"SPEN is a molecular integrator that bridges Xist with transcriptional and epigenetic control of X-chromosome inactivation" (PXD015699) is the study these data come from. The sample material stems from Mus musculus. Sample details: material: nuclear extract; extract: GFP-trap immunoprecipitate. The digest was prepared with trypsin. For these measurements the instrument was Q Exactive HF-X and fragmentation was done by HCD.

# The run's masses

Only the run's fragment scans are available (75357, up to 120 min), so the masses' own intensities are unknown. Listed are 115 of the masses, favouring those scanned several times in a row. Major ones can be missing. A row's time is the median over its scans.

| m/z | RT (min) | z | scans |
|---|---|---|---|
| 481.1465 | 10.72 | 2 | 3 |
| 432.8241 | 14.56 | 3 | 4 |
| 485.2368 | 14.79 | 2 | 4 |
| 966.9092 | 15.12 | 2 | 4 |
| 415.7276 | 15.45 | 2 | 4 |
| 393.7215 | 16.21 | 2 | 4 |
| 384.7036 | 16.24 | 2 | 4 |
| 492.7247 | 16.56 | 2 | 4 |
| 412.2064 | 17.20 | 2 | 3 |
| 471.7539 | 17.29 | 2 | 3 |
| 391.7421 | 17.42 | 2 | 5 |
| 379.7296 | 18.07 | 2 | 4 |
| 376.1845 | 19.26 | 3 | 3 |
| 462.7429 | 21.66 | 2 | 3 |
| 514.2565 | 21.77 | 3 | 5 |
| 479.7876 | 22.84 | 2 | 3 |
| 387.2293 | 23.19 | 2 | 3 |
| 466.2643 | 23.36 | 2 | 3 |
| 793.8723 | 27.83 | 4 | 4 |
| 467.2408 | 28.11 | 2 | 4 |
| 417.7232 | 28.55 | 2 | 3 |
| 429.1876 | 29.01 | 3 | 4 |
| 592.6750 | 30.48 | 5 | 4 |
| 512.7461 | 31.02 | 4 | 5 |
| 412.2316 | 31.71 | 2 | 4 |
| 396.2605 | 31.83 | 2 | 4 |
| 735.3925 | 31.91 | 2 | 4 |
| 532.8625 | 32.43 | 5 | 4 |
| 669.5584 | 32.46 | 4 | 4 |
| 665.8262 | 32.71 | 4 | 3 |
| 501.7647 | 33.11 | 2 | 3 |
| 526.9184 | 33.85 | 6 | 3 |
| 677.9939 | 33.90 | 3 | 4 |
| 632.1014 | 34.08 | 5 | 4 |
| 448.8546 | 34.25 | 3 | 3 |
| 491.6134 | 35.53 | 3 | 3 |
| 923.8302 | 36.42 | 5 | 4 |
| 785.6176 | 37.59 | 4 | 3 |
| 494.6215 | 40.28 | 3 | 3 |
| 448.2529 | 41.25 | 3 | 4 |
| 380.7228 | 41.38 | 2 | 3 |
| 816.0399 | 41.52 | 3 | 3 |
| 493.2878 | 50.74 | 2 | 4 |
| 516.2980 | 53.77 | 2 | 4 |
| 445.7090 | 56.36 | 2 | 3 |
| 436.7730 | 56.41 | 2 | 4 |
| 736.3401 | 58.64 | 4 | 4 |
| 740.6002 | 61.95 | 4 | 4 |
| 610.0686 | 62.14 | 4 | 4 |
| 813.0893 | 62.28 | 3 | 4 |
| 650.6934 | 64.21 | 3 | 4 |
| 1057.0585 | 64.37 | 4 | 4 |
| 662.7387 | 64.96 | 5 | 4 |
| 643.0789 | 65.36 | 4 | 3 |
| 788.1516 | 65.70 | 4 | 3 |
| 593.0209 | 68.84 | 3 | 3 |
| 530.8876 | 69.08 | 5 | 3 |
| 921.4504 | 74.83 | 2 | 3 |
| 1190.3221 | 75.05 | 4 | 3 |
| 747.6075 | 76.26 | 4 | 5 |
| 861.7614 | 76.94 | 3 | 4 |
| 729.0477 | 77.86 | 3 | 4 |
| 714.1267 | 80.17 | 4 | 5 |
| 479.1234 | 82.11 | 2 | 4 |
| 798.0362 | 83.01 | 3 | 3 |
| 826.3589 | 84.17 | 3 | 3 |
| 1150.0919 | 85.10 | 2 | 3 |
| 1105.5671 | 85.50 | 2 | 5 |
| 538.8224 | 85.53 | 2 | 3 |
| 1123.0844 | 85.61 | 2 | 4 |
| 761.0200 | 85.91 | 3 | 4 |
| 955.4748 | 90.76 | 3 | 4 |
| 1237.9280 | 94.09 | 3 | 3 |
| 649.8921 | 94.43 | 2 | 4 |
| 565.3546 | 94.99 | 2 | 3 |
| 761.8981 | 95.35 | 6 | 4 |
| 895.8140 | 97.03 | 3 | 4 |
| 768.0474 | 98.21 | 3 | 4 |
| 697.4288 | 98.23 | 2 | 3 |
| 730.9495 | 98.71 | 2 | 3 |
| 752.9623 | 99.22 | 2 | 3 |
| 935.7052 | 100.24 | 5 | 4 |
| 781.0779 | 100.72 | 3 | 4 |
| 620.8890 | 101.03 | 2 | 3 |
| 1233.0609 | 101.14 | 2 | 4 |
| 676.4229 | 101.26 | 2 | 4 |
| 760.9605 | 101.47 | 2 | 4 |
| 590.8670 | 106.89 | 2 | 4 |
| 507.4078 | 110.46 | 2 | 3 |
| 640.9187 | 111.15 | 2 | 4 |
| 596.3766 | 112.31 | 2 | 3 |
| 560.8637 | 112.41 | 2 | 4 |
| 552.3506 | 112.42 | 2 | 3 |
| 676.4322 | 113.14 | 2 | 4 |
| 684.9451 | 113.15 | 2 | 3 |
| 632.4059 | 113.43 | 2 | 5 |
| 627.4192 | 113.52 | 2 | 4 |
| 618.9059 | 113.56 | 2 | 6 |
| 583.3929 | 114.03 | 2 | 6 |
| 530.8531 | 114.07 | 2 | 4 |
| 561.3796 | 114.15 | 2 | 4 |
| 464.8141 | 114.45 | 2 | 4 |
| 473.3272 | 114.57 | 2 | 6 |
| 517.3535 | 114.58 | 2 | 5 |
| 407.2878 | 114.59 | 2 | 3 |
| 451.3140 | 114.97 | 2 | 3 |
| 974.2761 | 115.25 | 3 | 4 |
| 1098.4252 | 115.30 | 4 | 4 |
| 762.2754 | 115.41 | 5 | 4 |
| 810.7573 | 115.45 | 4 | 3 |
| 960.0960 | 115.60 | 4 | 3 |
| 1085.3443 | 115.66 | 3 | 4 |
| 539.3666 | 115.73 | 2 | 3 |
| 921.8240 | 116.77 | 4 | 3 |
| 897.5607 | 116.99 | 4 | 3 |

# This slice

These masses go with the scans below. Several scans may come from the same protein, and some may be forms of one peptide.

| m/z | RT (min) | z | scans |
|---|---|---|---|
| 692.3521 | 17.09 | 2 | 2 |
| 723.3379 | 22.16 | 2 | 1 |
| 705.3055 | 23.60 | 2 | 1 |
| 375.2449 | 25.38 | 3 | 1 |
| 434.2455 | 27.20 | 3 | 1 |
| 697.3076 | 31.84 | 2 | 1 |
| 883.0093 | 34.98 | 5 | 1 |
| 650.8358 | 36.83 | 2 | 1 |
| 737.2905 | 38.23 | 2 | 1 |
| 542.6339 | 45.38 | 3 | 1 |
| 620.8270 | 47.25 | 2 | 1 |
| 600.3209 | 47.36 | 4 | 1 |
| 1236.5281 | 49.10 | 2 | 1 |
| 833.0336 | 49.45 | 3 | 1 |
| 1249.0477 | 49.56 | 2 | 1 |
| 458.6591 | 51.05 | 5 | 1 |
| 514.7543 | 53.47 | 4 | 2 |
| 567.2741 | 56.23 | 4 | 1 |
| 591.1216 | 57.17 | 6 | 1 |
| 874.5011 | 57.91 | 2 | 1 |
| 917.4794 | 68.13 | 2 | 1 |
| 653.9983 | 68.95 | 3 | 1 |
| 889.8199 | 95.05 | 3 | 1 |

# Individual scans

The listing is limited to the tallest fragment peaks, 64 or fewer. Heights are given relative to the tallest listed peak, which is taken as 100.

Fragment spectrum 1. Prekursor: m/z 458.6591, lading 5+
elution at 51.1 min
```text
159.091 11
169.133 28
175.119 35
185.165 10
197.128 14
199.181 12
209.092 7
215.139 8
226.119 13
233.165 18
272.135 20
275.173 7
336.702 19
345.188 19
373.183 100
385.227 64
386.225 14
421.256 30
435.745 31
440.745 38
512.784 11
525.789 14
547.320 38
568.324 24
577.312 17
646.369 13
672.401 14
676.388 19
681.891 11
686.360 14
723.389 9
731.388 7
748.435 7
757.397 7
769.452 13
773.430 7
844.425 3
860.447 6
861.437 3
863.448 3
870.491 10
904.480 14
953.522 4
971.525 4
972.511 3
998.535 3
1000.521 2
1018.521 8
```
Annotated peaks:
175.12  y1
672.40  y5
336.70  y5 2+
769.45  y6
385.23  y6 2+
547.32  y9 2+
646.37  y11 2+
681.89  y12 2+
226.12  b3
998.54  b11
440.75  y7-NH3 2+
971.53  b20-NH3 2+
577.31  int(PASHIA)
Putative peptide: AGPPVPASHIAPTPVQPPMIRR, probability 0.90

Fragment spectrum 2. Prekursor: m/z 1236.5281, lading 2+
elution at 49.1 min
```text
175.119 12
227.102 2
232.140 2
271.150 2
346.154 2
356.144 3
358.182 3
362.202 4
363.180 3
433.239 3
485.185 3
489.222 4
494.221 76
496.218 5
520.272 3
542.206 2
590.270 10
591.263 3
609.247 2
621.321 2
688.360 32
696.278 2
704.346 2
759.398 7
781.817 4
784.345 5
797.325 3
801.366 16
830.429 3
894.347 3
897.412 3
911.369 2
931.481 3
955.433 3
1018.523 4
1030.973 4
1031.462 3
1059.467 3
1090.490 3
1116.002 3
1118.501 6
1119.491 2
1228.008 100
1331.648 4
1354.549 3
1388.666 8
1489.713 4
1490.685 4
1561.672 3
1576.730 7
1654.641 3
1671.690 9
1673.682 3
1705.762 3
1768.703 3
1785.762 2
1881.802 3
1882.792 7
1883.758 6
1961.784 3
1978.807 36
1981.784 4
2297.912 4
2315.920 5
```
Annotated peaks:
175.12  y1
232.14  y2
363.18  y3
494.22  y4
609.25  y5
696.28  y6
797.33  y7
911.37  y8
1354.55  y12
1671.69  y15
1882.79  y17
271.15  b2
358.18  b3
489.22  b4
590.27  b5
801.37  b7
955.43  b9
1118.50  b10
1561.67  b14
2297.91  b21
346.15  y3-NH3
894.35  y8-NH3
1768.70  y16-NH3
784.35  b7-NH3
1228.01  prec-NH3 2+
Putative peptide: RNSMTPNPGYQPSMNTSDMMGR, probability 0.99

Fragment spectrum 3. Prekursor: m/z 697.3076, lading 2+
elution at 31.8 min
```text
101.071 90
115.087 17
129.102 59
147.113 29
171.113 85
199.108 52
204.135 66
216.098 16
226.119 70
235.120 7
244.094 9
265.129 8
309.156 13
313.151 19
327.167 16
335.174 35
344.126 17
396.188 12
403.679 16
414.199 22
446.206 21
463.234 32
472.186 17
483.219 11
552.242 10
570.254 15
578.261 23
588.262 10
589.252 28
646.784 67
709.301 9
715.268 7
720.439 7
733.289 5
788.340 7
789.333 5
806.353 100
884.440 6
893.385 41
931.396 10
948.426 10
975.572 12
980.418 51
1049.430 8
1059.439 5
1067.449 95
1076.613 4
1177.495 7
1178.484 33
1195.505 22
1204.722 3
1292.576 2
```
Annotated peaks:
147.11  y1
204.14  y2
335.17  y3
463.23  y4
578.26  y5
709.30  y6
806.35  y7
403.68  y7 2+
893.39  y8
980.42  y9
1067.45  y10
1195.51  y11
646.78  y12 2+
199.11  b2
327.17  b3
414.20  b4
588.26  b6
1059.44  b10
129.10  y1-H2O
446.21  y4-NH3
788.34  y7-H2O
789.33  y7-NH3
1049.43  y10-H2O
1177.50  y11-H2O
1178.48  y11-NH3
589.25  y11-H2O 2+
309.16  b3-H2O
396.19  b4-H2O
483.22  b5-H2O
570.25  b6-H2O
171.11  a2
216.10  int(QS)
226.12  int(PQ)
244.09  int(DQ)
313.15  int(PQS)
344.13  int(PMD)
472.19  int(PMDQ)
101.07  Q immonium
Putative peptide: TPQSSSPMDQMGK, probability 0.99

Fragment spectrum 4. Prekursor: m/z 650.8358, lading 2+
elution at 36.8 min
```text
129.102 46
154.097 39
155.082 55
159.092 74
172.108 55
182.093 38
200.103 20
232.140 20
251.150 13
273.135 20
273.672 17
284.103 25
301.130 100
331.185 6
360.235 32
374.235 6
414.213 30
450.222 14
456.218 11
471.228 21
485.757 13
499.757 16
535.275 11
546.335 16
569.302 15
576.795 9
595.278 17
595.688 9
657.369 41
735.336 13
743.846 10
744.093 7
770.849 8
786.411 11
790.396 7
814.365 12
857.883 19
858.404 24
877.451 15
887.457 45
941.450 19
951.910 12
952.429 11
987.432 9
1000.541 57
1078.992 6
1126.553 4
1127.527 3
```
Annotated peaks:
657.37  y6
786.41  y7
887.46  y8
1000.54  y9
569.30  y10 2+
301.13  b2
414.21  b3
1126.55  b10
273.14  a2
Putative peptide: YHLTEPALSNR, probability 0.99

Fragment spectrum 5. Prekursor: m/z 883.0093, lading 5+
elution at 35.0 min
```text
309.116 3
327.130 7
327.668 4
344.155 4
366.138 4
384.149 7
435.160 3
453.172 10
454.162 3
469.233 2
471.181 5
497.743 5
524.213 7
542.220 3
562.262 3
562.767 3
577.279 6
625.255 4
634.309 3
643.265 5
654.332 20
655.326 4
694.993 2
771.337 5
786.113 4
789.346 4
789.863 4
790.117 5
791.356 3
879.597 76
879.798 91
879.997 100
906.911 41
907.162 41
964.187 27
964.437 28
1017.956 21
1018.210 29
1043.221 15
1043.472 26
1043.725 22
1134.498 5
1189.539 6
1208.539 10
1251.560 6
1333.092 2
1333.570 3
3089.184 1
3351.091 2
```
Annotated peaks:
654.33  y6
327.67  y6 2+
469.23  y8 2+
497.74  y9 2+
562.26  y10 2+
577.28  y15 3+
694.99  y18 3+
1189.54  y31 3+
1208.54  y32 3+
344.16  b3
964.44  y17-H2O 2+
327.13  b3-NH3
384.15  b4-NH3
471.18  b5-NH3
542.22  b6-NH3
643.27  b7-NH3
771.34  b8-NH3
1333.09  b25-NH3 2+
879.60  prec-NH3 5+
562.77  y10 2+ iso1
879.80  prec-NH3 5+ iso1
880.00  prec-NH3 5+ iso2
Putative peptide: QNTGSATQGPAYHGVNRTDEMLHTDQRANHEGPWPSHGTR, probability 0.60; or something else, probability 0.40

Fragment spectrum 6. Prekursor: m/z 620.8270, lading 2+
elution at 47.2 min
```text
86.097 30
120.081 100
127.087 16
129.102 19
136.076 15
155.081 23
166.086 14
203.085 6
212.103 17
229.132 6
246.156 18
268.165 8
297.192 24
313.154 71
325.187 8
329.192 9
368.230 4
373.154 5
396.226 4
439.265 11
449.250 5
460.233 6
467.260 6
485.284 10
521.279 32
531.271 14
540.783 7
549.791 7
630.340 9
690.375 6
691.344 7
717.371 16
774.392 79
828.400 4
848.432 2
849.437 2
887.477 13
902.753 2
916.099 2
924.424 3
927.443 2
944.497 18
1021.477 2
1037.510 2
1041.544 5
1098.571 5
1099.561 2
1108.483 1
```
Annotated peaks:
329.19  y3
460.23  y4
531.27  y5
630.34  y6
717.37  y7
774.39  y8
887.48  y9
944.50  y10
1041.54  y11
521.28  y11 2+
1098.57  y12
549.79  y12 2+
467.26  b6
540.78  y12-H2O 2+
449.25  b6-H2O
439.27  a6
212.10  int(GPG)
268.17  int(PGL)
325.19  int(GPGL)
86.10  L/I immonium
Putative peptide: AAGPGLGSVAMGPR, probability 0.99

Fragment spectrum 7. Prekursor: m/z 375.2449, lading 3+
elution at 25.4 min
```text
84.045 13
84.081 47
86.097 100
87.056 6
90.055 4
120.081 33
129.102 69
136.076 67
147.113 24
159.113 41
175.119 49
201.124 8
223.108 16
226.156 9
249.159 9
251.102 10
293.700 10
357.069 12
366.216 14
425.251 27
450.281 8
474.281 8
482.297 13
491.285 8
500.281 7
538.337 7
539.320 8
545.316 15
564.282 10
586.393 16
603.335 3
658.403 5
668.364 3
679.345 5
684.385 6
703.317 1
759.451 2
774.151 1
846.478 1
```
Annotated peaks:
147.11  y1
586.39  y5
293.70  y5 2+
226.16  b2
425.25  b4
538.34  b5
129.10  y1-H2O
84.05  Q-NH3 immonium
84.08  K-NH3 immonium
86.10  L/I immonium
Putative peptide: KPQALPTKLK, probability 0.90

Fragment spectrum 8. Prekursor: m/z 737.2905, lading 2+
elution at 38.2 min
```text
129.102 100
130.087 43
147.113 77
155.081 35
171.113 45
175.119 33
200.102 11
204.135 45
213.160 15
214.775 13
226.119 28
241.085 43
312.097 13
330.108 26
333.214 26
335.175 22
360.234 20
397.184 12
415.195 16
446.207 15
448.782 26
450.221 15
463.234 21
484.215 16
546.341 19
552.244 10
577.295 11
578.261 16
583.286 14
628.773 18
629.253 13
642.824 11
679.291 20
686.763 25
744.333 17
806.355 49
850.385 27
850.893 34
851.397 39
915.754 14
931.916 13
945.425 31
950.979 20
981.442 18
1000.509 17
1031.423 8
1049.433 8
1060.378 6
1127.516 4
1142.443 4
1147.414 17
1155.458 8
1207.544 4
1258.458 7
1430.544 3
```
Against scan 3, this peptide measures about 79.97 Da heavier. Shared peaks include scan 3's y1, y2, y3, y4, y5 and y7. Shifted by that mass, divided by the ion's charge: scan 3's y9 to 1060.38, y10 to 1147.41, y12 2+ to 686.76.
Annotated peaks:
147.11  y1
204.14  y2
335.18  y3
463.23  y4
578.26  y5
806.36  y7
1060.38  y9
1147.41  y10
686.76  y12 2+
129.10  y1-H2O
130.09  y1-NH3
446.21  y4-NH3
1049.43  y10-H3PO4
1258.46  y11-NH3
171.11  a2
Putative peptide: TPQSSS(ph)PMDQMGK, probability 0.65; or TPQSS(ph)SPMDQMGK, probability 0.30
The site of the modification is ambiguous.

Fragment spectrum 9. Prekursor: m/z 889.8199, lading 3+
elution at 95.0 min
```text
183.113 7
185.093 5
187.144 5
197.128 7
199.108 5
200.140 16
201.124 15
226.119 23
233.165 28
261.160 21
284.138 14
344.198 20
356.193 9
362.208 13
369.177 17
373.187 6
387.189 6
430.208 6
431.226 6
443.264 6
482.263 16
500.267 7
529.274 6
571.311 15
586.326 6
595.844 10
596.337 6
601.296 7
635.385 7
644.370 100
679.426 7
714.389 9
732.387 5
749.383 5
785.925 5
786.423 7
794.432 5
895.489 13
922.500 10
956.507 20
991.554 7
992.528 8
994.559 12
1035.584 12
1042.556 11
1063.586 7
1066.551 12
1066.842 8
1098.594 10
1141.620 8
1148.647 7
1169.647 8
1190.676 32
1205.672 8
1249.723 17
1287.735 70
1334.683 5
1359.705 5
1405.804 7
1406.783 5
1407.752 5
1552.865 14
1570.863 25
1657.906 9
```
Annotated peaks:
895.49  y8
994.56  y9
1190.68  y11
595.84  y11 2+
1287.74  y12
644.37  y12 2+
1570.86  y14
1657.91  y15
261.16  b2
362.21  b3
1552.87  y14-H2O
344.20  b3-H2O
443.26  b4-H2O
732.39  b7-H2O
233.17  a2
183.11  int(TV-H2O)
185.09  int(SP)
197.13  int(PV)
201.12  int(TV)
284.14  int(PW)
387.19  int(VTDA)
Putative peptide: LFTVTTSFLSPWPPVVTDASFKVK, probability 0.90

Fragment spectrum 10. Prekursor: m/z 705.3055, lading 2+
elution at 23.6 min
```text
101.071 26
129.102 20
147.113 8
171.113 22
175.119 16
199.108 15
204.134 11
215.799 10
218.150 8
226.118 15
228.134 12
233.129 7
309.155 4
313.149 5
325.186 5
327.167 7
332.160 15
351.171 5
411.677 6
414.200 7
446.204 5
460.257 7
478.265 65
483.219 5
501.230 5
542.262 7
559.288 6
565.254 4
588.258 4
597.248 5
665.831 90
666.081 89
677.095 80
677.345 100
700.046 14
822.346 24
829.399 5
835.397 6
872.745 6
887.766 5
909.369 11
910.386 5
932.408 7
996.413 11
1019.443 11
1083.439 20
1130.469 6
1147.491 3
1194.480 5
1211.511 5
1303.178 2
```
Against scan 3, the neutral mass is about 16.00 Da heavier. Shared peaks include that scan's b2, b3, b4, b6, y1 and y2. Moved by the same mass, divided by the ion's charge: that scan's y3 to 351.17, y7 to 822.35, y7 2+ to 411.68, y8 to 909.37, y9 to 996.41.
Annotated peaks:
147.11  y1
204.13  y2
351.17  y3
822.35  y7
411.68  y7 2+
909.37  y8
996.41  y9
1083.44  y10
1211.51  y11
199.11  b2
327.17  b3
414.20  b4
501.23  b5
588.26  b6
129.10  y1-H2O
932.41  y9-CH4SO
1019.44  y10-CH4SO
1194.48  y11-NH3
597.25  y11-H2O 2+
309.16  b3-H2O
483.22  b5-H2O
171.11  a2
313.15  int(PQS)
101.07  Q immonium
Putative peptide: TPQSSSPMDQM(ox)GK, probability 0.75; or TPQSSSPM(ox)DQMGK, probability 0.25
The site of the modification is ambiguous.

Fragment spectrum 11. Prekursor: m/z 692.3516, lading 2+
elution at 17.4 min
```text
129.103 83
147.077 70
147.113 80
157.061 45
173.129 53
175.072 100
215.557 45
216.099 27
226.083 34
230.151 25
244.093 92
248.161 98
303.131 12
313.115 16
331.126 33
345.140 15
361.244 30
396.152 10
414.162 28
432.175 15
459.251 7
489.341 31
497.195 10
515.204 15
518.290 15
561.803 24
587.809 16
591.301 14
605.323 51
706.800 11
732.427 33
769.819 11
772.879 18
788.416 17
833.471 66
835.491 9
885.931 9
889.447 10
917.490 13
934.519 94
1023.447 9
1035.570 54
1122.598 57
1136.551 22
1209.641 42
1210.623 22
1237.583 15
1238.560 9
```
Annotated peaks:
147.11  y1
248.16  y2
361.24  y3
489.34  y4
732.43  y6
833.47  y7
934.52  y8
1035.57  y9
518.29  y9 2+
1122.60  y10
561.80  y10 2+
1209.64  y11
605.32  y11 2+
175.07  b2
1023.45  b10
1136.55  b11
1237.58  b12
129.10  y1-H2O
230.15  y2-H2O
917.49  y8-NH3
459.25  y8-NH3 2+
157.06  b2-H2O
244.09  b3-H2O
331.13  b4-H2O
432.18  b5-H2O
147.08  a2
216.10  int(TN)
345.14  int(TNE)
Putative peptide: SSSSTTTNEKITK, probability 0.99

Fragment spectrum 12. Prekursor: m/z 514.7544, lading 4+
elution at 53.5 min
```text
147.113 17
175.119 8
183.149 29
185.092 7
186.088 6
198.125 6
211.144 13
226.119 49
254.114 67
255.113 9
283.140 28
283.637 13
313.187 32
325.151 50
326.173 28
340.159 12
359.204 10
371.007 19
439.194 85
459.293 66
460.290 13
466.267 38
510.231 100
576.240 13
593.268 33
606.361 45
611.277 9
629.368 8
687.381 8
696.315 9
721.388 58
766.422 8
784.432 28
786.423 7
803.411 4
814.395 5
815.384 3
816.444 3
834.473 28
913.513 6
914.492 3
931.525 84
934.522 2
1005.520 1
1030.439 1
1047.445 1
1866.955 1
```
Annotated peaks:
175.12  y1
359.20  y3
687.38  y7
784.43  y8
340.16  b3
696.32  b6
1047.45  b9
766.42  y8-H2O
1030.44  b9-NH3
Putative peptide: NPQMPQYTSPQPGSALSPR, probability 0.90

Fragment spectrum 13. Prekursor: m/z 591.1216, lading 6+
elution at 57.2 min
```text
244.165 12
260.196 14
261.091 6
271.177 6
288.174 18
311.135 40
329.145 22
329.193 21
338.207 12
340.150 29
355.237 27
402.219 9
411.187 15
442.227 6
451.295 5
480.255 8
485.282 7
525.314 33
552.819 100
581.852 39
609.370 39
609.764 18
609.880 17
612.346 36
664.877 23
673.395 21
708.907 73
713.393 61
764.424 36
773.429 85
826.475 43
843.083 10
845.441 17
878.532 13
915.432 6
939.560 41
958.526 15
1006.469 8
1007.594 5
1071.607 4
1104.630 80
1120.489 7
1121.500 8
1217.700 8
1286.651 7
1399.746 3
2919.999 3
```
Annotated peaks: none
Putative peptide: unknown
Seems to contain ions of: QLLLTSPVPGR, charge 2, m/z 590.86; its peaks: y3 329.19, b3 355.24, y5 525.31, y6 612.35, y7 713.39, y8 826.48, y9 939.56

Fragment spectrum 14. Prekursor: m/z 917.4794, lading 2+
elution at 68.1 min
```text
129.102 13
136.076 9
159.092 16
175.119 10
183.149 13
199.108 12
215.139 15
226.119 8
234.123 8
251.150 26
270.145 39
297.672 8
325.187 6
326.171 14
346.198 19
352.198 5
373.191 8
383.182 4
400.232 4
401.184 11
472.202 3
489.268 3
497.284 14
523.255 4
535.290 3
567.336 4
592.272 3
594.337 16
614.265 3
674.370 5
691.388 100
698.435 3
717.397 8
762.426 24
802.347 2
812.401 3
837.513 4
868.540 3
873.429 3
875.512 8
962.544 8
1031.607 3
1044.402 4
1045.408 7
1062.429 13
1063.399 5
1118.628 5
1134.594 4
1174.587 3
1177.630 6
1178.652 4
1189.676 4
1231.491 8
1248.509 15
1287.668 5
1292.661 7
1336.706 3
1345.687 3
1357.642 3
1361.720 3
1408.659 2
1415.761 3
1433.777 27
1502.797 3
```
Annotated peaks:
868.54  y8
1031.61  y9
1118.63  y10
1189.68  y11
1336.71  y12
1433.78  y13
717.40  y13 2+
199.11  b2
270.15  b3
401.18  b4
129.10  y1-H2O
1415.76  y13-H2O
383.18  b4-H2O
373.19  a4
352.20  int(LHT)
136.08  Y immonium
Putative peptide: TPAMPFASYGLHTSLLK, probability 0.99
Likely interfering peptide: QNSHFSTMEWPIDGGTSLAPPPPQR, charge 3, m/z 917.44; its peaks: y1 175.12, y3 400.23, y4 497.28, y5 594.34, y6 691.39, y7 762.43, b7 802.35, y8 875.51, y9 962.54, b9 1062.43, y12 1177.63, b10 1248.51, y13 1292.66, y15 1502.80

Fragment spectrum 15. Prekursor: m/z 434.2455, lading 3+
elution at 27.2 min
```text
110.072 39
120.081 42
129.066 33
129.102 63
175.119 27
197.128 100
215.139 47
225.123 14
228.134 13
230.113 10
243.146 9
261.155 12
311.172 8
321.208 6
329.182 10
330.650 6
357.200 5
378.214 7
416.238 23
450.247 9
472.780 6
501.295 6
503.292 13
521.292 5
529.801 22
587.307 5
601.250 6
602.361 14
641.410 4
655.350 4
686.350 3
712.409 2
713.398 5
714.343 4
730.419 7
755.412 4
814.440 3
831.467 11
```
Annotated peaks:
261.16  y2
503.29  y4
602.36  y5
730.42  y6
831.47  y7
416.24  y7 2+
472.78  y8 2+
501.30  y9 2+
529.80  y10 2+
129.10  y1-H2O
243.15  y2-H2O
713.40  y6-NH3
357.20  y6-NH3 2+
814.44  y7-NH3
521.29  y10-NH3 2+
225.12  b2-H2O
215.14  a2
228.13  int(IGG)
311.17  int(TQV-H2O)
329.18  int(TQV)
Putative peptide: EIGGLTQVNKNK, probability 0.99

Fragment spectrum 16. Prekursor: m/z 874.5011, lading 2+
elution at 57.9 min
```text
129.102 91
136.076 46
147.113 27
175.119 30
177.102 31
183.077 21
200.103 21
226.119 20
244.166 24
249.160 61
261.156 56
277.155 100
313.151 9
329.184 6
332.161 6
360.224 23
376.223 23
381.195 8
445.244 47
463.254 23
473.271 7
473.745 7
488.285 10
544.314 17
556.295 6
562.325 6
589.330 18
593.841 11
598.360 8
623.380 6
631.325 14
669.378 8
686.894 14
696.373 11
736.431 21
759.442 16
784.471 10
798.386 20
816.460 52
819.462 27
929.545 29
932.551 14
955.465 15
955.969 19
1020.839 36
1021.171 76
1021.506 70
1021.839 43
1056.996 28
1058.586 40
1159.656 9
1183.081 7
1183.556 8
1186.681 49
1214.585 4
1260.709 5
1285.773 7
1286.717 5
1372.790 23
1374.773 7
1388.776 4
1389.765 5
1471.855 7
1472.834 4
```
Annotated peaks:
147.11  y1
261.16  y2
360.22  y3
488.29  y4
589.33  y5
759.44  y7
816.46  y8
929.55  y9
1058.59  y10
1186.68  y11
593.84  y11 2+
1372.79  y13
686.89  y13 2+
1471.86  y14
736.43  y14 2+
277.16  b2
376.22  b3
463.25  b4
562.33  b5
819.46  b7
932.55  b8
1260.71  b12
1388.78  b13
129.10  y1-H2O
445.24  b4-H2O
544.31  b5-H2O
249.16  a2
329.18  int(TQV)
136.08  Y immonium
Putative peptide: LYVSVKEIGGLTQVNK, probability 0.99

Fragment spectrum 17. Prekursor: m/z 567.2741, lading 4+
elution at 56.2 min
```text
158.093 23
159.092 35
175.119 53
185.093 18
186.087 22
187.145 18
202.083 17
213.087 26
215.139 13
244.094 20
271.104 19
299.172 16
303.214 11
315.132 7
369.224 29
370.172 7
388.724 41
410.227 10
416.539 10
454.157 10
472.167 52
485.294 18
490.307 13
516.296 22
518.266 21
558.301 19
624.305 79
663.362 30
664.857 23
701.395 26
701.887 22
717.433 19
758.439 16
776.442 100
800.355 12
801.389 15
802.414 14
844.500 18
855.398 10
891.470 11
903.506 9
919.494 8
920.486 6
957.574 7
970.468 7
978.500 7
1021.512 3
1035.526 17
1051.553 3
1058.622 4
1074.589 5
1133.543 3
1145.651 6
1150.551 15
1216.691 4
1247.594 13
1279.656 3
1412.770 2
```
Annotated peaks:
175.12  y1
303.21  y2
776.44  y6
388.72  y6 2+
891.47  y7
978.50  y8
1035.53  y9
518.27  y9 2+
1150.55  y10
1247.59  y11
624.31  y11 2+
416.54  y11 3+
202.08  b2
158.09  y1-NH3
758.44  y6-H2O
271.10  b3-H2O
370.17  b4-H2O
1133.54  prec 2+
185.09  int(PD-CO)
213.09  int(PD)
244.09  int(QD)
299.17  int(GIQ)
315.13  int(QDA)
472.17  int(PDGSD)
Putative peptide: SNSVGIQDAFPDGSDPTFQKR, probability 0.99

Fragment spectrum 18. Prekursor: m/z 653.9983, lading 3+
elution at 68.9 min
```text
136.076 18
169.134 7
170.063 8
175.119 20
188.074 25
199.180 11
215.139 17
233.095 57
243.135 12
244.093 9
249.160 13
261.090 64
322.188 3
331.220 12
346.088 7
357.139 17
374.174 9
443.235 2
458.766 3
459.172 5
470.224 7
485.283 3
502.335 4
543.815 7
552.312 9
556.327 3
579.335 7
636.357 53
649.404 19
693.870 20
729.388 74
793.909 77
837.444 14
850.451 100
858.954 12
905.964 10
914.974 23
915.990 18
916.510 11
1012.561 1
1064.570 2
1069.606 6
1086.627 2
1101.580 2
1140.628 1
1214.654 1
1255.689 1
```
Annotated peaks:
175.12  y1
331.22  y2
458.77  y7 2+
1086.63  y9
543.82  y9 2+
579.34  y10 2+
636.36  y11 2+
693.87  y12 2+
729.39  y13 2+
793.91  y14 2+
850.45  y15 2+
914.97  y16 2+
261.09  b2
374.17  b3
443.24  y3-NH3
1069.61  y9-NH3
1140.63  y10-NH3
905.96  y16-H2O 2+
233.10  a2
215.14  int(IT)
243.14  int(EL)
Putative peptide: MELEADNAGITEILERR, probability 0.99

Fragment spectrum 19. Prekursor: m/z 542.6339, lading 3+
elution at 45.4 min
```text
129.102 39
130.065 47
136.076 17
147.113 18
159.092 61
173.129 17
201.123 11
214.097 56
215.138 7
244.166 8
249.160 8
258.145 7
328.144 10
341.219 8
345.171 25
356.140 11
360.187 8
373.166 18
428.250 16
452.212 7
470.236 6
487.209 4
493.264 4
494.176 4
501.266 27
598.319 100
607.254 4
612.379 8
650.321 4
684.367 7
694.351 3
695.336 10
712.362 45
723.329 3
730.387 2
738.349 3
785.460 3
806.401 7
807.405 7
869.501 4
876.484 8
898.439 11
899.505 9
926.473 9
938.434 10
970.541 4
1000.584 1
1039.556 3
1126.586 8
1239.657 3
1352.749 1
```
Annotated peaks:
147.11  y1
684.37  y6
926.47  y8
1039.56  y9
1126.59  y10
1239.66  y11
1352.75  y12
129.10  y1-H2O
258.15  y2-H2O
Putative peptide: VSSIISLNQGTHIEK, probability 0.90

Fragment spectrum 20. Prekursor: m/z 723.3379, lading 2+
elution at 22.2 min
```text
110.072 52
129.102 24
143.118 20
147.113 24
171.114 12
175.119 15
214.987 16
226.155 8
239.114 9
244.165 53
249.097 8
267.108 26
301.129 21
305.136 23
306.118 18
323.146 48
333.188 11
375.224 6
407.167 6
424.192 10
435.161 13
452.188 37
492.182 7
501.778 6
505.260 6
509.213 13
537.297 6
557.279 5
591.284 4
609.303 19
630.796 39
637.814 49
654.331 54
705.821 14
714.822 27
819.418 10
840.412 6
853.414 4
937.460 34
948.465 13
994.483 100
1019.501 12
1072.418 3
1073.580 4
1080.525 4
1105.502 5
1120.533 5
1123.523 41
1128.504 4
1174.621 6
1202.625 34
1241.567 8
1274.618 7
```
Annotated peaks:
175.12  y1
333.19  y3
557.28  y5
654.33  y6
840.41  y7
937.46  y8
994.48  y9
1123.52  y10
630.80  y11 2+
323.15  b3
452.19  b4
509.21  b5
305.14  b3-H2O
306.12  b3-NH3
435.16  b4-NH3
492.18  b5-NH3
424.19  a4
714.82  prec-NH3 2+
239.11  int(HE-CO)
249.10  int(HE-H2O)
267.11  int(HE)
110.07  H immonium
Putative peptide: ANHEGPWPSHGTR, probability 0.99

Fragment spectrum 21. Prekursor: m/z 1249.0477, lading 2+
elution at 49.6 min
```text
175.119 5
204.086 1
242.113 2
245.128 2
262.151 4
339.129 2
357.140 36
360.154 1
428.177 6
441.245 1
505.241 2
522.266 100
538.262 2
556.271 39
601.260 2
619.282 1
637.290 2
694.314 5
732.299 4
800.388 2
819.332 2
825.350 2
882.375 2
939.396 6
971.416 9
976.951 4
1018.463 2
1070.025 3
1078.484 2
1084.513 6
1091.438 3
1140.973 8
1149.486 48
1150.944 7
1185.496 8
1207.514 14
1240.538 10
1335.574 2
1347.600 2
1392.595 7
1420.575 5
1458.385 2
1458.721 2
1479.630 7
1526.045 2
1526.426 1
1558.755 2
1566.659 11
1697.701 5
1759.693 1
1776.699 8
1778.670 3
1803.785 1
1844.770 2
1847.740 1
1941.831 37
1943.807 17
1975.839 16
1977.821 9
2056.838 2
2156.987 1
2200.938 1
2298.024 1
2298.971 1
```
Annotated peaks:
175.12  y1
262.15  y2
522.27  y4
637.29  y5
694.31  y6
825.35  y7
882.38  y8
939.40  y9
1207.51  y12
1335.57  y13
1392.60  y14
1479.63  y15
1566.66  y16
1697.70  y17
1844.77  y18
1941.83  y19
971.42  y19 2+
2056.84  y20
1149.49  y23 2+
441.25  b5
556.27  b6
800.39  b8
1018.46  b10
1347.60  b14
1803.79  b19
1975.84  b21
245.13  y2-NH3
505.24  y4-NH3
619.28  y5-H2O
1140.97  y23-NH3 2+
538.26  b6-H2O
1240.54  prec-NH3 2+
242.11  int(PGS)
357.14  int(PGSD)
360.15  int(DPF)
601.26  int(PGSDPF)
Putative peptide: KAPGSDPFMSSGQGPNGGMGDPYSR, probability 0.99

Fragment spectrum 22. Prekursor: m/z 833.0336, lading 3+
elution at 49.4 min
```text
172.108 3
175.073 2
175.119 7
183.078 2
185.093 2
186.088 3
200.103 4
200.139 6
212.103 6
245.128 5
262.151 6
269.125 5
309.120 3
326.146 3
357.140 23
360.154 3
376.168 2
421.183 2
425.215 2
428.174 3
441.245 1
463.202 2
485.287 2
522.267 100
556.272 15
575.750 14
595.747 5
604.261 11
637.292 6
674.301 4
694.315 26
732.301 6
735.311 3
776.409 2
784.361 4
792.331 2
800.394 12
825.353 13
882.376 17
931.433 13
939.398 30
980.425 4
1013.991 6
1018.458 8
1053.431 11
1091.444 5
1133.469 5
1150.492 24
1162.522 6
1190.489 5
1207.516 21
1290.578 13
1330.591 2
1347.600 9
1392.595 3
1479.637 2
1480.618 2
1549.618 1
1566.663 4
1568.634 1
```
The same neutral mass as scan 21, in a different charge state and at about the same time. Recurring here: scan 21's y6, y7, y8, y9, y12, y14, y15 and y16.
Annotated peaks:
175.12  y1
262.15  y2
425.22  y3
522.27  y4
637.29  y5
694.32  y6
825.35  y7
882.38  y8
939.40  y9
1053.43  y10
1150.49  y11
575.75  y11 2+
1207.52  y12
604.26  y12 2+
1392.60  y14
1479.64  y15
1566.66  y16
200.14  b2
441.25  b5
556.27  b6
800.39  b8
931.43  b9
1018.46  b10
1162.52  b12
1290.58  b13
1347.60  b14
674.30  b14 2+
245.13  y2-NH3
1133.47  y11-NH3
1190.49  y12-NH3
595.75  y12-NH3 2+
175.07  int(SS)
186.09  int(GQ)
212.10  int(PN)
269.13  int(GPN)
326.15  int(GPNG)
357.14  int(PGSD)
360.15  int(DPF)
376.17  int(PFM)
463.20  int(PFMS)
Putative peptide: KAPGSDPFMSSGQGPNGGMGDPYSR, probability 0.99

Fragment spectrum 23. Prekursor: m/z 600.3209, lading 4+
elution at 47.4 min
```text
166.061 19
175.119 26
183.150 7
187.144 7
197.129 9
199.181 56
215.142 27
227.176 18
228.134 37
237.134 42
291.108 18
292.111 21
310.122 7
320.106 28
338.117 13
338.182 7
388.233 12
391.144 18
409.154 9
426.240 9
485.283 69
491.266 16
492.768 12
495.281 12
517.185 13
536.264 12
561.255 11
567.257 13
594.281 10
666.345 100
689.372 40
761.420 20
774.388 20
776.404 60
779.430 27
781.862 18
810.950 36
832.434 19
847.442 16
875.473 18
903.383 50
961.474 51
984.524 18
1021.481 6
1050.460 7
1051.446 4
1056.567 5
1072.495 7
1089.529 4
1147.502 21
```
Annotated peaks: none
Putative peptide: no peptide assigned

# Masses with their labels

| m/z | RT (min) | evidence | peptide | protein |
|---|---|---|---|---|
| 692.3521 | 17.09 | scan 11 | SSSSTTTNEKITK | Arid1a |
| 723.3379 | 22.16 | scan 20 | ANHEGPWPSHGTR | Arid1a |
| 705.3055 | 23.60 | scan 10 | TPQSSSPMDQM(ox)GK (site uncertain) | Arid1a |
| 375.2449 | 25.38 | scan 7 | KPQALPTKLK | Trim6 |
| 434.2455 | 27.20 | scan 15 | EIGGLTQVNKNK | Arid1a |
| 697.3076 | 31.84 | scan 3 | TPQSSSPMDQMGK | Arid1a |
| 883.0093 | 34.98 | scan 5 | QNTGSATQGPAYHGVNRTDEMLHTDQRANHEGPWPSHGTR (uncertain) | Arid1a, if the peptide is right |
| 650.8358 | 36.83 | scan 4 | YHLTEPALSNR | Smpd4 |
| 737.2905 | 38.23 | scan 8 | TPQSSS(ph)PMDQMGK (site uncertain) | Arid1a |
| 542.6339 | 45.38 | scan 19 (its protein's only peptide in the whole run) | VSSIISLNQGTHIEK | Zfp979 (rests on one peptide) |
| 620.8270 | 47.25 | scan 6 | AAGPGLGSVAMGPR | Arid1a |
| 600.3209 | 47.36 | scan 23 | unknown | - |
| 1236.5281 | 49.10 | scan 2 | RNSMTPNPGYQPSMNTSDMMGR | Arid1a |
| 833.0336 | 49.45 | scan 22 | KAPGSDPFMSSGQGPNGGMGDPYSR | Arid1a |
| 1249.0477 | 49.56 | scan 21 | KAPGSDPFMSSGQGPNGGMGDPYSR | Arid1a |
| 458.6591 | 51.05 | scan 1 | AGPPVPASHIAPTPVQPPMIRR | Arid1a |
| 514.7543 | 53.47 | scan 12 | NPQMPQYTSPQPGSALSPR | Arid1a |
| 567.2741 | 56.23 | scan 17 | SNSVGIQDAFPDGSDPTFQKR | Arid1a |
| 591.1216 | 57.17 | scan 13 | unknown | - |
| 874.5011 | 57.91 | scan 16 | LYVSVKEIGGLTQVNK | Arid1a |
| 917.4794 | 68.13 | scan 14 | TPAMPFASYGLHTSLLK | Smpd4 |
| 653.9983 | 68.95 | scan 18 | MELEADNAGITEILERR | Ing3 |
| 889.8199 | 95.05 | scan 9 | LFTVTTSFLSPWPPVVTDASFKVK | Smpd4 |

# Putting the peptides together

- Scans 1, 2, 3, 6, 8, 10, 11, 12, 15, 16, 17, 20, 21 and 22: 11 peptides of AT-rich interactive domain-containing protein 1A (Arid1a, A2BH40). These scans cover residues 379-391, 757-775, 999-1011, 1055-1072, 1183-1224, 1239-1277, 1540-1552 and 1617-1638 of its 2283 residues. Scan 5 may belong here too.
- Scans 4, 9 and 14: 3 peptides of Sphingomyelin phosphodiesterase 4 (Smpd4, Q6ZPR5). These scans cover residues 221-237, 502-525 and 735-745 of its 823 residues.